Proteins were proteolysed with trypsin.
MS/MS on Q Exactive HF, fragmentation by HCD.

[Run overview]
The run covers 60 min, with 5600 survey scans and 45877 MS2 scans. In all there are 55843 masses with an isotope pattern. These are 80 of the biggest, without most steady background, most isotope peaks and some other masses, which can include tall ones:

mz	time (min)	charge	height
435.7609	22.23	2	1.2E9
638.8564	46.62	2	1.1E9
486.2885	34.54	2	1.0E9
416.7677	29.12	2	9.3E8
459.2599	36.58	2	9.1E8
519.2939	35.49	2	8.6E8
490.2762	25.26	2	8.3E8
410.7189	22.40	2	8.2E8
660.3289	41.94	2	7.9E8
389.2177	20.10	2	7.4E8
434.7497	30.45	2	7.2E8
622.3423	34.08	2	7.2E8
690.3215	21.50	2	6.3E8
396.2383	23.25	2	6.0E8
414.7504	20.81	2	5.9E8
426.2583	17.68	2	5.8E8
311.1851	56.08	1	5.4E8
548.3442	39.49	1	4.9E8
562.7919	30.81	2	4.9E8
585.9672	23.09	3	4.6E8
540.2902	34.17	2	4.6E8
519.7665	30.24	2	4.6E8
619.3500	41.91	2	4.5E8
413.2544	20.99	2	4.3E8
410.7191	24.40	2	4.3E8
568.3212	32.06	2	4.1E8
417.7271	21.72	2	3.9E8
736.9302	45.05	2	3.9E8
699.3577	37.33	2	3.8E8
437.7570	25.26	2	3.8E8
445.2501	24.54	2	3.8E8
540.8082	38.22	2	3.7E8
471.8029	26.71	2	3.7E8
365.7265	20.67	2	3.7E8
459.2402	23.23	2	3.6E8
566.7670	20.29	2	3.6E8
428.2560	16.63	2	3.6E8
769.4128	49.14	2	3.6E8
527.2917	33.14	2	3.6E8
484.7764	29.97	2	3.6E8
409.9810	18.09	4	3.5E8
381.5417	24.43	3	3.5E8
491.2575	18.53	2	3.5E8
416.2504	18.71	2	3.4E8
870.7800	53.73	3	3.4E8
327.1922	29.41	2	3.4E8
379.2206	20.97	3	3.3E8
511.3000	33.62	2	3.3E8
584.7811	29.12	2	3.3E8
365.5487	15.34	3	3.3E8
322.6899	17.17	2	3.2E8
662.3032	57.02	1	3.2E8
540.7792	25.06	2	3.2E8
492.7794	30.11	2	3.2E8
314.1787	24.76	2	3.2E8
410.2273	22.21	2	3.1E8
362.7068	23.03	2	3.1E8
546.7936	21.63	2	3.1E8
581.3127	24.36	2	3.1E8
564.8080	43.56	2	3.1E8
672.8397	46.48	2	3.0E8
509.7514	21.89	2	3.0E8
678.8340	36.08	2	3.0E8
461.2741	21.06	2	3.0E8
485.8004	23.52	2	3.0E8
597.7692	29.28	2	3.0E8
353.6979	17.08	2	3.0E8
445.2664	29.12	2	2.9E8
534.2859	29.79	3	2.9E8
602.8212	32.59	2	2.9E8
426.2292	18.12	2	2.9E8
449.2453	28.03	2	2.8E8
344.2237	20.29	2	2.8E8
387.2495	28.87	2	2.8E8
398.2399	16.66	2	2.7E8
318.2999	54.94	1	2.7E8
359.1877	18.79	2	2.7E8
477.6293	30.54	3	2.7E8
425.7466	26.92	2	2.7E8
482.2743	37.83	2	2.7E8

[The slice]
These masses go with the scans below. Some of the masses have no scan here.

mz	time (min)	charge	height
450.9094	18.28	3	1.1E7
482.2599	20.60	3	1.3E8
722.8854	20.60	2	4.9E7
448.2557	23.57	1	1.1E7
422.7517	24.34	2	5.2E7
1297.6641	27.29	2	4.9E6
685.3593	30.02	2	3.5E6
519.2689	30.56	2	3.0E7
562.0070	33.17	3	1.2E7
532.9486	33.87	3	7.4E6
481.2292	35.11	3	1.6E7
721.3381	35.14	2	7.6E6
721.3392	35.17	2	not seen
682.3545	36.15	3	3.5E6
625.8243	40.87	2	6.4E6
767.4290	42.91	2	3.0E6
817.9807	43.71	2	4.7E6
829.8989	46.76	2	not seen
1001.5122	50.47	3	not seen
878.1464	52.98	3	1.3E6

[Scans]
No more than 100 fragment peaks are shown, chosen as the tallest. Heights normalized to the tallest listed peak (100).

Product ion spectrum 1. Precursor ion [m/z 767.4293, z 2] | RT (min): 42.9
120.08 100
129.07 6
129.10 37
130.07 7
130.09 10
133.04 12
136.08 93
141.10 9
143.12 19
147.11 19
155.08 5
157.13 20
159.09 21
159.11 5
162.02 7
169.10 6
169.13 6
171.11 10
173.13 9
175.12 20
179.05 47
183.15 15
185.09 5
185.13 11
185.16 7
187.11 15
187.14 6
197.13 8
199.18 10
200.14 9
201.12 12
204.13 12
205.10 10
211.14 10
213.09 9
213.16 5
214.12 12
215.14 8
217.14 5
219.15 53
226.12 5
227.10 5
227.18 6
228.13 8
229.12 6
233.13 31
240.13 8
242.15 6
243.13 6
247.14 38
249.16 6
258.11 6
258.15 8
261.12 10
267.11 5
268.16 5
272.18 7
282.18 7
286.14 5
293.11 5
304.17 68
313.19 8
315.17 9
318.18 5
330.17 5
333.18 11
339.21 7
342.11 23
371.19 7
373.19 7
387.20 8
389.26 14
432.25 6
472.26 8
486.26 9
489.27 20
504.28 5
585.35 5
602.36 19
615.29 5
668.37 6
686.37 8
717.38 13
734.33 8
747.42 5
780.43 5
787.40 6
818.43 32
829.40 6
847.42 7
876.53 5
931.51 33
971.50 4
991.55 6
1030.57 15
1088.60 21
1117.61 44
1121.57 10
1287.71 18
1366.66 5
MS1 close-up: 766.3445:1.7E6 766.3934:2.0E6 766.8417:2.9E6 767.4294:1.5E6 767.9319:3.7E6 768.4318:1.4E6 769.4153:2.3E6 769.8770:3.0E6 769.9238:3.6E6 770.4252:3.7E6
Peak labels: 120.08 = F immonium | 129.10 = y1-H2O | 130.09 = y1-NH3 | 143.12 = GI-CO internal | 147.11 = y1 | 171.11 = GI internal | 173.13 = IS-CO internal | 185.16 = VI-CO internal | 187.11 = y2-NH3 | 187.14 = IT-CO internal | 197.13 = IT-H2O internal | 201.12 = IS internal | 204.13 = y2 | 205.10 = FG internal | 213.16 = VI internal | 215.14 = IT internal | 219.15 = a2 | 229.12 = DL internal | 240.13 = GIS-H2O internal | 247.14 = b2 | 258.15 = GIS internal | 286.14 = DLG internal | 304.17 = b3 | 315.17 = y3-H2O | 318.18 = FGI internal | 330.17 = ITD internal | 333.18 = y3 | 432.25 = y4 | 489.27 = y5 | 504.28 = b5 | 585.35 = b6-H2O | 717.38 = y7 | 818.43 = y8 | 931.51 = y9 | 1030.57 = y10 | 1117.61 = y11 | 1287.71 = y13
Assignment: VFGISVITDLGVEGK (confidence 0.99)

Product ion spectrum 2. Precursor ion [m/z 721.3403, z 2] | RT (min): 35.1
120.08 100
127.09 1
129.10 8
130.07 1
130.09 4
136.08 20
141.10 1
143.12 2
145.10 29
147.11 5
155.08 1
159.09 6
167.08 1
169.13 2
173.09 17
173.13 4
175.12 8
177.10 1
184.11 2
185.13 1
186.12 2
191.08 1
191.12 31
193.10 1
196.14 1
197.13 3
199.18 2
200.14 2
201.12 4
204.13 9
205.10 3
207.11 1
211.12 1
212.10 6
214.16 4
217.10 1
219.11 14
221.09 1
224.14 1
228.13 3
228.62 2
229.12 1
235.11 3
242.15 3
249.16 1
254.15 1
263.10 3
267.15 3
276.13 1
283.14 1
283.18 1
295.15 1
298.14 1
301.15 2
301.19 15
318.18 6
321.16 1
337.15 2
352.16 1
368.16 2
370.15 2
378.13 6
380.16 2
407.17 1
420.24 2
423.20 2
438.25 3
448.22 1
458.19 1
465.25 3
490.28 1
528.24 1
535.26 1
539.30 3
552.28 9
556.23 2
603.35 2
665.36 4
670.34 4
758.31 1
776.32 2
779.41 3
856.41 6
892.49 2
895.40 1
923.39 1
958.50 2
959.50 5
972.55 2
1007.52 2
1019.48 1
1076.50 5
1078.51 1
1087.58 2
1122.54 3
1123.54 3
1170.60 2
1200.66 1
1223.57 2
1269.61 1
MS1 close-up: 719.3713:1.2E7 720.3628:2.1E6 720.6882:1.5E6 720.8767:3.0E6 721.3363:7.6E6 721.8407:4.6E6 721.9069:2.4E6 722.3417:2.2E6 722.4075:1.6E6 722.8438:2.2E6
Peak labels: 120.08 = F immonium | 127.09 = PG-CO internal | 129.10 = y1-H2O | 130.09 = y1-NH3 | 136.08 = Y immonium | 147.11 = y1 | 155.08 = PG internal | 159.09 = W immonium | 177.10 = FG-CO internal | 186.12 = y2-H2O | 191.12 = a2 | 193.10 = GY-CO internal | 204.13 = y2 | 205.10 = FG internal | 219.11 = b2 | 221.09 = GY internal | 267.15 = FF-CO internal | 283.18 = y3-H2O | 295.15 = FF internal | 301.19 = y3 | 352.16 = FFG internal | 368.16 = FGY internal | 407.17 = GYW internal | 420.24 = y4-H2O | 423.20 = b4 | 438.25 = y4 | 539.30 = y5 | 556.23 = WMTH internal | 670.34 = y6 | 856.41 = y7 | 1019.48 = y8 | 1076.50 = y9 | 1223.57 = y10
Assignment: AFFGYWMTHPGK (confidence 0.99)
Probable co-eluting peptide: TAFDDLNISFNGK (2+, m/z 721.35): 173.09 = b2 | 318.18 = y3 | 465.25 = y4 | 552.28 = y5 | 665.36 = y6 | 779.41 = y7 | 892.49 = y8 | 1007.52 = y9 | 1122.54 = y10 | 1269.61 = y11

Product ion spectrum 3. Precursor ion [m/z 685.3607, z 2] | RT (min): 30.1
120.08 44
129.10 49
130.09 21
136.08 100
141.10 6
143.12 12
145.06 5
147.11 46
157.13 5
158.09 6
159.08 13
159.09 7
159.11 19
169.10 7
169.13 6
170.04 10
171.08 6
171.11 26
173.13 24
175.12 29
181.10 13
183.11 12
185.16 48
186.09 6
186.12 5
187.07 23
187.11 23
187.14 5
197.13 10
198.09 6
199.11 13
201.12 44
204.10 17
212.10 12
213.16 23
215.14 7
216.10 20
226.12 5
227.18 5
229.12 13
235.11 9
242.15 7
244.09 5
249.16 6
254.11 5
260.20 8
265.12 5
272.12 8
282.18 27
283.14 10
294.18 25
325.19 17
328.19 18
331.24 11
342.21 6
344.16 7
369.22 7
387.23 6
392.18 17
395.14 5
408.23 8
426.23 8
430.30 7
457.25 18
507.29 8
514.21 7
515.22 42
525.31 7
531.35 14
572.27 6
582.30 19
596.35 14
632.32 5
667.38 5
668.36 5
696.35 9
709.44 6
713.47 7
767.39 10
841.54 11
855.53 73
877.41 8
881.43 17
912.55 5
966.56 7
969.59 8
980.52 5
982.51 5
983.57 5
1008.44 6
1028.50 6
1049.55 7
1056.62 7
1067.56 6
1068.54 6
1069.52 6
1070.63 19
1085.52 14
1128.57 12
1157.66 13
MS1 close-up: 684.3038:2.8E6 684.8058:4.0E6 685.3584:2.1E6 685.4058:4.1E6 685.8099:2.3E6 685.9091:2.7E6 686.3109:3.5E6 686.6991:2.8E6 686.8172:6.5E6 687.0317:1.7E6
Peak labels: none
Assignment: no peptide assigned

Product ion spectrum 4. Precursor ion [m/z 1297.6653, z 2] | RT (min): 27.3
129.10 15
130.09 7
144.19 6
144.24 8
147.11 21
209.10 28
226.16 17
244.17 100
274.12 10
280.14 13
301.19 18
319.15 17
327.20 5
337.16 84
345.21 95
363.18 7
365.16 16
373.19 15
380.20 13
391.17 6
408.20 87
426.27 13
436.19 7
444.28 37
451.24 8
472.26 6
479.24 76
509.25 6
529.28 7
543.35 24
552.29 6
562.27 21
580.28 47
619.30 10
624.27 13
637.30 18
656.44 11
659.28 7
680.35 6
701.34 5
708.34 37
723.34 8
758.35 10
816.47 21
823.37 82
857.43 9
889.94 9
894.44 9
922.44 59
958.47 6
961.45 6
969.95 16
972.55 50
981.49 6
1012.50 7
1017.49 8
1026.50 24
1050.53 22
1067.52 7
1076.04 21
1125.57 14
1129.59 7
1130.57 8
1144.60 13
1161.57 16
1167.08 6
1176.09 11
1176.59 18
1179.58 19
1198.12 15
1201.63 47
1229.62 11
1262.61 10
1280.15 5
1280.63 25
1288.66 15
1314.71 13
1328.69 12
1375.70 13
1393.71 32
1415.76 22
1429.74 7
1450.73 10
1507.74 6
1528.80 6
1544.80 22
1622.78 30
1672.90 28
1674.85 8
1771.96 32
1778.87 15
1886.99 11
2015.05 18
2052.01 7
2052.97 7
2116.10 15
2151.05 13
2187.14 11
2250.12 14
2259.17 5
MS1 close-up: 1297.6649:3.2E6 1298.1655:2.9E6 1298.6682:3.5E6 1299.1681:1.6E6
Peak labels: 129.10 = y1-H2O | 130.09 = y1-NH3 | 147.11 = y1 | 391.17 = y3-NH3 | 408.20 = y3 | 509.25 = y4 | 619.30 = y5-H2O | 637.30 = y5 | 922.44 = y7 | 961.45 = y8-H2O | 1176.59 = b11 | 1288.66 = p-H2O^2 | 1672.90 = b16 | 2187.14 = b20
Assignment: GFELVQNASMVVRAIGREQTSC[+71.0371]K (confidence 0.40)

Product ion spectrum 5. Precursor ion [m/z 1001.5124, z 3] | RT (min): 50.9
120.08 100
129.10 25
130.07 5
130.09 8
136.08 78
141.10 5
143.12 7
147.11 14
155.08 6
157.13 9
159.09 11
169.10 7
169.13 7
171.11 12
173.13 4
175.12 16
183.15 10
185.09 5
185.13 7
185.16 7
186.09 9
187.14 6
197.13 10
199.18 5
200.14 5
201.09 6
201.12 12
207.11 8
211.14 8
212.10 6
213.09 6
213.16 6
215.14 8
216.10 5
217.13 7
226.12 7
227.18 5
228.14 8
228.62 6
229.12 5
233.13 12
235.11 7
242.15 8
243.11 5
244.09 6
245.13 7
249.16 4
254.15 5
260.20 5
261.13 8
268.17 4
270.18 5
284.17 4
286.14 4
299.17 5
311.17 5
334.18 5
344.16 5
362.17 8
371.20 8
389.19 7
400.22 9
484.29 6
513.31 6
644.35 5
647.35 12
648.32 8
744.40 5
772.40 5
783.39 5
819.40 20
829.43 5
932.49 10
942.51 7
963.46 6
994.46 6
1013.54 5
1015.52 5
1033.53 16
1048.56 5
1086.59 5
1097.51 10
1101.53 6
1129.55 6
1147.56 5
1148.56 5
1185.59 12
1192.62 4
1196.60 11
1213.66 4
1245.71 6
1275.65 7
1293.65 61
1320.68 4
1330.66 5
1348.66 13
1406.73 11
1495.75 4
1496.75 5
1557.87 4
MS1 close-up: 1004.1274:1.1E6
Peak labels: none
Assignment: no peptide assigned

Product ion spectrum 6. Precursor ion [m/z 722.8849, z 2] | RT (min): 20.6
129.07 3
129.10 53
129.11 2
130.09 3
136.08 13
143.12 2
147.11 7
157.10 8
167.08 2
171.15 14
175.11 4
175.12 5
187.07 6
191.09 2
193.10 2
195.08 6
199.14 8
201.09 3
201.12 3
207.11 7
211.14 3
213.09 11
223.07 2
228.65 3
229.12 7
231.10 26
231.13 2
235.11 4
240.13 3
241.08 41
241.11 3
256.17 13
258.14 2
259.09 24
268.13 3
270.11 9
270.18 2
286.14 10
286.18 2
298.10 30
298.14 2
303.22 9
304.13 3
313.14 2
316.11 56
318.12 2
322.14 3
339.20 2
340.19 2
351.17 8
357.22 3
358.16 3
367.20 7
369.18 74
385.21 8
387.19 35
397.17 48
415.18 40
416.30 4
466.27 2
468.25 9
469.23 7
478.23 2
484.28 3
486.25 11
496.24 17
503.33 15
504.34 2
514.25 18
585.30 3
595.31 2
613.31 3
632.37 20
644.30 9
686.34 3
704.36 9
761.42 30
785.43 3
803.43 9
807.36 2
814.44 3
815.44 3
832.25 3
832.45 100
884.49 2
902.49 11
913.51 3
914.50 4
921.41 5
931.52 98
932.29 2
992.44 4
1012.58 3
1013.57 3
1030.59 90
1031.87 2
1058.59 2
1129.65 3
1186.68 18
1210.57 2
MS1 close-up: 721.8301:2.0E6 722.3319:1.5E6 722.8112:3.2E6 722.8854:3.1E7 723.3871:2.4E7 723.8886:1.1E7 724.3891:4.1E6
Peak labels: 129.10 = y1-H2O | 129.11 = R immonium | 130.09 = y1-NH3 | 147.11 = y1 | 157.10 = GV internal | 171.15 = VV-CO internal | 187.07 = EG internal | 199.14 = VV internal | 201.09 = AE internal | 201.12 = SI internal | 231.10 = a2 | 241.08 = b2-H2O | 256.17 = GVV internal | 259.09 = b2 | 268.13 = EGV-H2O internal | 270.18 = VVA internal | 286.14 = EGV internal | 298.10 = b3-H2O | 303.22 = y2 | 316.11 = b3 | 385.21 = EGVV internal | 387.19 = a4 | 397.17 = b4-H2O | 415.18 = b4 | 416.30 = y3 | 466.27 = y8^2 | 486.25 = a5 | 496.24 = b5-H2O | 503.33 = y4 | 514.25 = b5 | 595.31 = b6-H2O | 632.37 = y5 | 761.42 = y6 | 814.44 = y7-H2O | 832.45 = y7 | 913.51 = y8-H2O | 914.50 = y8-NH3 | 931.52 = y8 | 1012.58 = y9-H2O | 1013.57 = y9-NH3 | 1030.59 = y9 | 1129.65 = y10 | 1186.68 = y11
Assignment: EEGVVVAEESIRK (confidence 0.99)

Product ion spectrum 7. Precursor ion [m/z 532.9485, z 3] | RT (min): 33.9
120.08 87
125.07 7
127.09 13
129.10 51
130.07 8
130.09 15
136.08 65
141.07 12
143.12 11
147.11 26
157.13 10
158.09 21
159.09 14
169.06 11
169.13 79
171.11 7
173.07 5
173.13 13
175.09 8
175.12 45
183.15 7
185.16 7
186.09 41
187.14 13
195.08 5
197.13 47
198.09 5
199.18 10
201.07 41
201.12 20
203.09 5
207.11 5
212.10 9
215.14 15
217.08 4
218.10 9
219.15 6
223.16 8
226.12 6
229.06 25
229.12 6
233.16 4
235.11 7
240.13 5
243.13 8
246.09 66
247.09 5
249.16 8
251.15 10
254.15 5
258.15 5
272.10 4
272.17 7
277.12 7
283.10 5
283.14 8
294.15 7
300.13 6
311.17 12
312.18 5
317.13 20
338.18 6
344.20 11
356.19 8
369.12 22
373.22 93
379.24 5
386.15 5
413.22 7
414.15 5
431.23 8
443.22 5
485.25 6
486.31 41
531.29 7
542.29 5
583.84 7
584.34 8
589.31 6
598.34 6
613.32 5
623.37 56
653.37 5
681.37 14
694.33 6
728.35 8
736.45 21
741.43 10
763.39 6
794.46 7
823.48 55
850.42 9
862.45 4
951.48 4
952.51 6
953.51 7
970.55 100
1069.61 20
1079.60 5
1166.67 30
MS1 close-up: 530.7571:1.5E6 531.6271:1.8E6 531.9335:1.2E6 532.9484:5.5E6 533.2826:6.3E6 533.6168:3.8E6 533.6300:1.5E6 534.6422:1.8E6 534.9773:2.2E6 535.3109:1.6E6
Peak labels: 120.08 = F immonium | 158.09 = y1-NH3 | 169.13 = PV-CO internal | 173.13 = SL-CO internal | 175.12 = y1 | 186.09 = NA internal | 197.13 = PV internal | 201.12 = SL internal | 207.11 = FS-CO internal | 212.10 = NP internal | 218.10 = a2 | 223.16 = LH-CO internal | 229.06 = b2-NH3 | 235.11 = FS internal | 246.09 = b2 | 251.15 = LH internal | 283.14 = ANP internal | 311.17 = NPV internal | 312.18 = y5^2 | 317.13 = b3 | 338.18 = SLH internal | 344.20 = PVF internal | 356.19 = y3-NH3 | 373.22 = y3 | 414.15 = b4-NH3 | 431.23 = PVFS internal | 485.25 = FSLH internal | 486.31 = y4 | 583.84 = y10^2 | 584.34 = y10^2 isotope | 623.37 = y5 | 681.37 = PVFSLH internal | 736.45 = y6 | 823.48 = y7 | 970.55 = y8 | 1069.61 = y9 | 1166.67 = y10
Assignment: MNANPVFSLHIPTR (confidence 0.99)

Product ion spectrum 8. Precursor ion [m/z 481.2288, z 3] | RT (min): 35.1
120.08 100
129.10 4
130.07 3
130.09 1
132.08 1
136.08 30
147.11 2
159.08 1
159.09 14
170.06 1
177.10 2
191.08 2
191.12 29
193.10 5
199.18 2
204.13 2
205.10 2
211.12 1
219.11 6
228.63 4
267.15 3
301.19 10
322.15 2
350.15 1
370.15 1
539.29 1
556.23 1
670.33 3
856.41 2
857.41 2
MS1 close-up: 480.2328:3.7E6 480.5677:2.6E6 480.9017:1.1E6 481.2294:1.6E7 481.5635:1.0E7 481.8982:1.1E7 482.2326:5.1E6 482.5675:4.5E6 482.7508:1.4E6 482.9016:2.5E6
Same neutral mass as scan 2, at another charge and at about the same time. Recurring here: that scan's b2, y1, y2, y3, y5, y6 and y7.
Peak labels: 120.08 = F immonium | 129.10 = y1-H2O | 130.09 = y1-NH3 | 136.08 = Y immonium | 147.11 = y1 | 159.09 = W immonium | 177.10 = FG-CO internal | 191.12 = a2 | 204.13 = y2 | 205.10 = FG internal | 219.11 = b2 | 301.19 = y3 | 322.15 = YW-CO internal | 350.15 = YW internal | 370.15 = MTH internal | 539.29 = y5 | 556.23 = WMTH internal | 670.33 = y6 | 856.41 = y7 | 857.41 = y7 isotope
Assignment: AFFGYWMTHPGK (confidence 0.99)

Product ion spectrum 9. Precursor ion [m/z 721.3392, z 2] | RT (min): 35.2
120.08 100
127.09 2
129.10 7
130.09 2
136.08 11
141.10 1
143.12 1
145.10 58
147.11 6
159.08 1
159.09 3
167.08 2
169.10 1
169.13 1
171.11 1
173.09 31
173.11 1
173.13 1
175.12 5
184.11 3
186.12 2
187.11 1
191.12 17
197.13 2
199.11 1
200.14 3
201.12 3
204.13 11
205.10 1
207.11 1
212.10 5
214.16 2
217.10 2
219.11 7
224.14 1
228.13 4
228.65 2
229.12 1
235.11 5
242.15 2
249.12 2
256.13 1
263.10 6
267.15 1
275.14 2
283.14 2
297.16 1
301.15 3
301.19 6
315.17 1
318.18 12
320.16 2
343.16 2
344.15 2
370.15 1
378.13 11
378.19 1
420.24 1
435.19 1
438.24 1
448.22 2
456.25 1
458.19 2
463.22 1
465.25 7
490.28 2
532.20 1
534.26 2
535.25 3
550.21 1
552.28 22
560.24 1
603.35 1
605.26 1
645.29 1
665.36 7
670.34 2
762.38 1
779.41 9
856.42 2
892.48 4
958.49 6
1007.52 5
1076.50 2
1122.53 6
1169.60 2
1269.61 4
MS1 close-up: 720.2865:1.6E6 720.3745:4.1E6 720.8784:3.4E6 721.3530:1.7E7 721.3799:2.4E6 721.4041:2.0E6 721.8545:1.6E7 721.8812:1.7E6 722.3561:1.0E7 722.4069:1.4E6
The same neutral mass as scan 8, at another charge and at about the same time. The peaks in common include that scan's b2, y1, y2, y3, y6 and y7.
Peak labels: 120.08 = F immonium | 129.10 = y1-H2O | 130.09 = y1-NH3 | 136.08 = Y immonium | 147.11 = y1 | 159.09 = W immonium | 186.12 = y2-H2O | 187.11 = y2-NH3 | 191.12 = a2 | 204.13 = y2 | 219.11 = b2 | 301.19 = y3 | 370.15 = MTH internal | 420.24 = y4-H2O | 438.24 = y4 | 670.34 = y6 | 856.42 = y7 | 1076.50 = y9
Assignment: AFFGYWMTHPGK (confidence 0.99)
Probable co-eluting peptide: TAFDDLNISFNGK (2+, m/z 721.35): 173.09 = b2 | 318.18 = y3 | 320.16 = b3 | 435.19 = b4 | 465.25 = y4 | 550.21 = b5 | 552.28 = y5 | 665.36 = y6 | 779.41 = y7 | 892.48 = y8 | 1007.52 = y9 | 1269.61 = y11

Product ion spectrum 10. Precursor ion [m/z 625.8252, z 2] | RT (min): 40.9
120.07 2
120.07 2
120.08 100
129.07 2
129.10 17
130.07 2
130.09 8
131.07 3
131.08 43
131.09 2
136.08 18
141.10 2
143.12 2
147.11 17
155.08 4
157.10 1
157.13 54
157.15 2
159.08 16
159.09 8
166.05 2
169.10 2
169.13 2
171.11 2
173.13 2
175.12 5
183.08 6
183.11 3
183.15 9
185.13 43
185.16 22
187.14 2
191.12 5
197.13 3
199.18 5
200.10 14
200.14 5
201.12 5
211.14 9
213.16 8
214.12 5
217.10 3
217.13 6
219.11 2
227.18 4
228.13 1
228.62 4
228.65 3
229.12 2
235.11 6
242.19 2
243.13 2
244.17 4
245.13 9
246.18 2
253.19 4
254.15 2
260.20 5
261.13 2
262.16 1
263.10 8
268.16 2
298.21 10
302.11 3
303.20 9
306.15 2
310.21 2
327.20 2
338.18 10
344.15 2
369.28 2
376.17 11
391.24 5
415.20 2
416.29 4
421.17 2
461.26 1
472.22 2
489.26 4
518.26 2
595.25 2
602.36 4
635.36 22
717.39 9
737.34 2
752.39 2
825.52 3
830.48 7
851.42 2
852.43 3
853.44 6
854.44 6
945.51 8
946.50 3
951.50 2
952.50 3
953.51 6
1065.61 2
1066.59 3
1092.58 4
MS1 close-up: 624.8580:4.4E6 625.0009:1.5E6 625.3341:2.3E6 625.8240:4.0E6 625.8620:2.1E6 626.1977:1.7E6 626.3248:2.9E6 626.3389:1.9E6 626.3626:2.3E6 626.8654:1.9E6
Peak labels: 120.08 = F immonium | 129.10 = y1-H2O | 130.09 = y1-NH3 | 131.08 = a2 | 147.11 = y1 | 159.08 = b2 | 159.09 = W immonium | 246.18 = y2 | 303.20 = y3 | 306.15 = b3 | 344.15 = DID internal | 415.20 = IDW internal | 416.29 = y4 | 421.17 = b4 | 472.22 = DWIG internal | 602.36 = y5 | 717.39 = y6 | 830.48 = y7 | 945.51 = y8 | 1092.58 = y9
Assignment: SAFDIDWIGVK (confidence 0.99)

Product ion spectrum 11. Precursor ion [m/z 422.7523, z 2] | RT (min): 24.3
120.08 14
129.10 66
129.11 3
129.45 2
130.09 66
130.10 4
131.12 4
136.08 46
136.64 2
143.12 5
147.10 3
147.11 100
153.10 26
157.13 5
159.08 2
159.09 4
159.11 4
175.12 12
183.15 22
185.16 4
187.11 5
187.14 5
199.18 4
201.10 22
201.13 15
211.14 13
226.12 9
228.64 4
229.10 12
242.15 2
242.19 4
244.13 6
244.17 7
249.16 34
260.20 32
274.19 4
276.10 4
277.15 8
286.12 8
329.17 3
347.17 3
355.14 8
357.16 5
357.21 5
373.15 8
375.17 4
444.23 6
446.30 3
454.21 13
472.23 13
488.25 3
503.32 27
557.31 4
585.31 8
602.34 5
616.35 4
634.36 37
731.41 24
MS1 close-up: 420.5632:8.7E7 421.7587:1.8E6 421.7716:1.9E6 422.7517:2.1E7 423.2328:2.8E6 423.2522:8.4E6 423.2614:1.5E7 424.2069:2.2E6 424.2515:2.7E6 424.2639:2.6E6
Peak labels: 129.10 = y1-H2O | 130.09 = y1-NH3 | 147.11 = y1 | 159.11 = SV-CO internal | 183.15 = a2 | 187.11 = SV internal | 211.14 = b2 | 226.12 = GSV-H2O internal | 242.19 = y2-H2O | 244.13 = GSV internal | 260.20 = y2 | 276.10 = MGS internal | 286.12 = PMG internal | 357.21 = GSVI internal | 373.15 = PMGS internal | 375.17 = MGSV internal | 472.23 = PMGSV internal | 503.32 = y5 | 557.31 = a6 | 585.31 = b6 | 616.35 = y6-H2O | 634.36 = y6 | 731.41 = y7
Assignment: LPMGSVIK (confidence 0.95); else IPMGSVIK (confidence 0.05)

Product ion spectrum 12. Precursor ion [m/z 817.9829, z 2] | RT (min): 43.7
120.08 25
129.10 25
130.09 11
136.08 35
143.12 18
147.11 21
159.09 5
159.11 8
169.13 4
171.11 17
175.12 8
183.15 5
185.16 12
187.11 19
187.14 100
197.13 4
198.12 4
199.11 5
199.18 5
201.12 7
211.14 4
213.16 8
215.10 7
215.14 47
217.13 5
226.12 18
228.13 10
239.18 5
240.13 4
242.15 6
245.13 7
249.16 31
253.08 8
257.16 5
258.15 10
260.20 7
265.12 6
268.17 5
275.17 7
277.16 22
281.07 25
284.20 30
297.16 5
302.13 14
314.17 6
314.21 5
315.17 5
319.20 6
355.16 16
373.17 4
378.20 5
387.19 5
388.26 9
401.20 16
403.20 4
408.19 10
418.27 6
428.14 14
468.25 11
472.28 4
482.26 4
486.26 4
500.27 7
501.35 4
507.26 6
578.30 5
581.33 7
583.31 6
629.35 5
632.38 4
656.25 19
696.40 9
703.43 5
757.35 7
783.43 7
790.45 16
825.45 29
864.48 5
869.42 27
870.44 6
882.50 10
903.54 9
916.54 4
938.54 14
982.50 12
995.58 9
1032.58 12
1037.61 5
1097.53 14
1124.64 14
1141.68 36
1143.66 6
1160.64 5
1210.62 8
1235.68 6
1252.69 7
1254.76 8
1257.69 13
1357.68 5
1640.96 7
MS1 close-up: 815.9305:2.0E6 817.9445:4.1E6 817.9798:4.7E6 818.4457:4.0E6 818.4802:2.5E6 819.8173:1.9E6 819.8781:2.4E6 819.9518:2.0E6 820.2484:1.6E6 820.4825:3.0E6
Peak labels: 120.08 = F immonium | 129.10 = y1-H2O | 130.09 = y1-NH3 | 136.08 = Y immonium | 143.12 = a2 | 147.11 = y1 | 171.11 = b2 | 284.20 = b3 | 297.16 = VQS-H2O internal | 315.17 = VQS internal | 319.20 = y3 | 408.19 = PFY internal | 418.27 = y4 | 507.26 = PFYV internal | 578.30 = PFYVA internal | 581.33 = y5 | 825.45 = y7 | 938.54 = y8 | 1037.61 = y9 | 1124.64 = y10 | 1235.68 = y11-NH3 | 1252.69 = y11
Assignment: GIIVQSVLPFYVATK (confidence 0.99)

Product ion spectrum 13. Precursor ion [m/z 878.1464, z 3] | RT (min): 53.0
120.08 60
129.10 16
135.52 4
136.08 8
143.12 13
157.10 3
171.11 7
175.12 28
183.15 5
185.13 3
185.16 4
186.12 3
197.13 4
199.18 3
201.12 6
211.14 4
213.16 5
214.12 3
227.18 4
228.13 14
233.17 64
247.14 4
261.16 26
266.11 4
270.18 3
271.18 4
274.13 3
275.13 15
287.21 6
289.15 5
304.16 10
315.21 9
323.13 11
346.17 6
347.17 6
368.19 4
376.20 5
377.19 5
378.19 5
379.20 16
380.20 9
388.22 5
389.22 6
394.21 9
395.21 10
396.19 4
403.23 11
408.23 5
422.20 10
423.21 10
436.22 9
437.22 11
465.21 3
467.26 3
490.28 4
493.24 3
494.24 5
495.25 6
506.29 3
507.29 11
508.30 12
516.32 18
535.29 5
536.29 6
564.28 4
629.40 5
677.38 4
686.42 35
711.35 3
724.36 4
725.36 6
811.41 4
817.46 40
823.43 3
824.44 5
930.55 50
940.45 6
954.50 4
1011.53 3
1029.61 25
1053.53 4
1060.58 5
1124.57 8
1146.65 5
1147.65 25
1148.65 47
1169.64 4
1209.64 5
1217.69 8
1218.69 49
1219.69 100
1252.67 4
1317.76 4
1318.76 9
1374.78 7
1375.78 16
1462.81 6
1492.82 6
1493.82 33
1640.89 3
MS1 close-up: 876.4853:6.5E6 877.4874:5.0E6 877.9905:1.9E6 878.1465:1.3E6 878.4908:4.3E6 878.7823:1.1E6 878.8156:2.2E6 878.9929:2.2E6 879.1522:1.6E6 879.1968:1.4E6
Peak labels: 120.08 = F immonium | 143.12 = a2 | 171.11 = b2 | 175.12 = y1 | 228.13 = b3 | 379.20 = y3 | 396.19 = b5-NH3 | 495.25 = b6-NH3 | 811.41 = y7 | 940.45 = y8 | 1053.53 = y9 | 1060.58 = b21-NH3^2 | 1124.57 = y10 | 1252.67 = y11 | 1462.81 = y13
Assignment: GLGANVVITEVDPIKAIEAVFDGFR with an M+2 precursor (confidence 0.85)

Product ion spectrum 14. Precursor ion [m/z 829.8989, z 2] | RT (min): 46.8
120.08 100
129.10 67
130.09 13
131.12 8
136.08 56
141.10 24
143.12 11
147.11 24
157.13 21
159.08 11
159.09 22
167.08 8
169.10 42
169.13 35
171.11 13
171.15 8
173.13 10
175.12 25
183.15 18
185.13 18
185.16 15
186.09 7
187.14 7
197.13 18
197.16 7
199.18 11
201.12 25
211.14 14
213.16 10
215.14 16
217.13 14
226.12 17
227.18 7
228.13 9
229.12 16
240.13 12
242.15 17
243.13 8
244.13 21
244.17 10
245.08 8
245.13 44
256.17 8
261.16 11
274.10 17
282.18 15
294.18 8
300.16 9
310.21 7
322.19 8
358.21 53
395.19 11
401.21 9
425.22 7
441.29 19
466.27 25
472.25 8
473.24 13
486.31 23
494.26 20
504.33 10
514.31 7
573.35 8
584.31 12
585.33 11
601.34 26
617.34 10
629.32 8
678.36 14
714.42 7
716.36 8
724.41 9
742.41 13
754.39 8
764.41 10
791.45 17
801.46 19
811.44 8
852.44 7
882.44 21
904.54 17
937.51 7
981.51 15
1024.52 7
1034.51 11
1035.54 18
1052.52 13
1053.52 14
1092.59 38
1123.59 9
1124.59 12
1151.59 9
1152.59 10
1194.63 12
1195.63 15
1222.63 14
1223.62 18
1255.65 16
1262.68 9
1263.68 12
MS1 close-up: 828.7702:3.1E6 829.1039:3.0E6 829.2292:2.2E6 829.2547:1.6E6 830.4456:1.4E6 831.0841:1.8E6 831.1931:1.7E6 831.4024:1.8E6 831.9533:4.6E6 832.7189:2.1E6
Peak labels: 120.08 = F immonium | 136.08 = Y immonium | 159.08 = b2 | 175.12 = y1 | 274.10 = b3 | 322.19 = y2 | 678.36 = y5 | 791.45 = y6 | 904.54 = y7 | 1092.59 = y9 | 1255.65 = y10
Assignment: TGDEYGMLINELFR with an M+1 precursor (confidence 0.95)

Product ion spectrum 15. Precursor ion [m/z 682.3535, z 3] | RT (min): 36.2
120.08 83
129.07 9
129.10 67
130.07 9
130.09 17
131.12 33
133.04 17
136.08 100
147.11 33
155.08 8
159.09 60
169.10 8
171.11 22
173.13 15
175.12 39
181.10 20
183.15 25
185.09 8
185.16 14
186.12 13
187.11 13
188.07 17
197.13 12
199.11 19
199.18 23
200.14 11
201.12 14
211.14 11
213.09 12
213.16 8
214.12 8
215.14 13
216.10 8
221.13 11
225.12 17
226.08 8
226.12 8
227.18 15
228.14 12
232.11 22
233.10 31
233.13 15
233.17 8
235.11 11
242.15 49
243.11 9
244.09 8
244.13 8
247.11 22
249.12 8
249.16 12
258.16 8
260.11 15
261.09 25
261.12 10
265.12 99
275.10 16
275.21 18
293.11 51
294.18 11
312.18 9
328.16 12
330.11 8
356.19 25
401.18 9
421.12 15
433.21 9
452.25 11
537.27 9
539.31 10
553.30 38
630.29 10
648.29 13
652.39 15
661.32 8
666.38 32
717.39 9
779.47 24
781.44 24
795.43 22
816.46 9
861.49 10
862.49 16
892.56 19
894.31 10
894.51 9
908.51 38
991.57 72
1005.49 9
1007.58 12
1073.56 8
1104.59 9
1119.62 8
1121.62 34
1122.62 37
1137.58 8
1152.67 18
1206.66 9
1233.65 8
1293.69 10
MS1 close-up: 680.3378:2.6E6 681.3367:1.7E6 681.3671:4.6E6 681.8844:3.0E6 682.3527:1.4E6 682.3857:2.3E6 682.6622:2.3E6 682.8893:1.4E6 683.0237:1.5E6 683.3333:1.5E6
Peak labels: 120.08 = F immonium | 136.08 = Y immonium | 175.12 = y1 | 265.12 = a2 | 275.10 = b2-H2O | 293.11 = b2 | 312.18 = y2 | 433.21 = PTFS internal | 539.31 = y4 | 652.39 = y5 | 781.44 = y6 | 894.51 = y7 | 991.57 = y8 | 1119.62 = y9 | 1206.66 = y10 | 1293.69 = y11
Assignment: EYLPTFSSQPIELNLHR with an M+1 precursor (confidence 0.99)

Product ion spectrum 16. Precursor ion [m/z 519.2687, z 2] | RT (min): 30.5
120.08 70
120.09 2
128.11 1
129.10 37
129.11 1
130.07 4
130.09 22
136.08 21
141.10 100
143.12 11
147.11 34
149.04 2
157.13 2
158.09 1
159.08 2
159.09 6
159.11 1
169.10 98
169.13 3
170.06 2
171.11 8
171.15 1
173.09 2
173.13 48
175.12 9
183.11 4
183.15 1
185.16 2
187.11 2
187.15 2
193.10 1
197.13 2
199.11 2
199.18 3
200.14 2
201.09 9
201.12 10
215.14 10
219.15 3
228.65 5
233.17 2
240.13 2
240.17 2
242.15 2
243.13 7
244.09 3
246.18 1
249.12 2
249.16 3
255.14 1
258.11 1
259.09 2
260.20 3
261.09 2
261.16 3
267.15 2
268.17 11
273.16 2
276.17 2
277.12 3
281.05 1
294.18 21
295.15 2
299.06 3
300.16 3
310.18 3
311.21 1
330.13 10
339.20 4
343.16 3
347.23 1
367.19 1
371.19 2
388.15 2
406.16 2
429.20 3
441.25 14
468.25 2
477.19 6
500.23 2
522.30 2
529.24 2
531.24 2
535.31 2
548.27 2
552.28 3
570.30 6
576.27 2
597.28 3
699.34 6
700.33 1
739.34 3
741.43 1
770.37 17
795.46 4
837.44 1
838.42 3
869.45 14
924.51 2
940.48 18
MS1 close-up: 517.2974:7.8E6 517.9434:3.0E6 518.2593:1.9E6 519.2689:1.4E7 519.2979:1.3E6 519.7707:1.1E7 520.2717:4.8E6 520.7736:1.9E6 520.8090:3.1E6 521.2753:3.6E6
Peak labels: 120.08 = F immonium | 129.10 = y1-H2O | 130.09 = y1-NH3 | 141.10 = a2 | 143.12 = AV-CO internal | 147.11 = y1 | 169.10 = b2 | 171.11 = AV internal | 173.09 = AE-CO internal | 201.09 = AE internal | 240.17 = a3 | 242.15 = AVA internal | 249.12 = EF-CO internal | 259.09 = EE internal | 267.15 = FF-CO internal | 268.17 = b3 | 276.17 = y2-H2O | 277.12 = EF internal | 294.18 = y2 | 295.15 = FF internal | 300.16 = VAE internal | 311.21 = a4 | 330.13 = AEE internal | 339.20 = b4 | 371.19 = AVAE internal | 388.15 = EEF-H2O internal | 406.16 = EEF internal | 429.20 = VAEE internal | 441.25 = y3 | 468.25 = b5 | 552.28 = y4-H2O | 570.30 = y4 | 597.28 = b6 | 699.34 = y5 | 770.37 = y6 | 869.45 = y7 | 940.48 = y8
Assignment: PAVAEEFFK (confidence 0.99)

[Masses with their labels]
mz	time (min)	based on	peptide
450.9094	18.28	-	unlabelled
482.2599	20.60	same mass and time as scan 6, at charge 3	EEGVVVAEESIRK
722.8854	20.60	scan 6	EEGVVVAEESIRK
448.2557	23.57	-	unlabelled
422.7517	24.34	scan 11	LPMGSVIK
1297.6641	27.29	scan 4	GFELVQNASMVVRAIGREQTSC[+71.0371]K (only a guess)
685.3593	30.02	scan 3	unlabelled
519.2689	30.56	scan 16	PAVAEEFFK
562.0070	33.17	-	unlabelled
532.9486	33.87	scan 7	MNANPVFSLHIPTR
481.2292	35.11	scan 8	AFFGYWMTHPGK
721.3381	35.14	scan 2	AFFGYWMTHPGK
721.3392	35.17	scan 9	AFFGYWMTHPGK
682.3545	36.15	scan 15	EYLPTFSSQPIELNLHR with an M+1 precursor
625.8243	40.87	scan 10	SAFDIDWIGVK
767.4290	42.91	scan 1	VFGISVITDLGVEGK
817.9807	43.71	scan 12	GIIVQSVLPFYVATK
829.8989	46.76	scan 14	TGDEYGMLINELFR with an M+1 precursor
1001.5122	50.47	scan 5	unlabelled
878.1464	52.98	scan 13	GLGANVVITEVDPIKAIEAVFDGFR with an M+2 precursor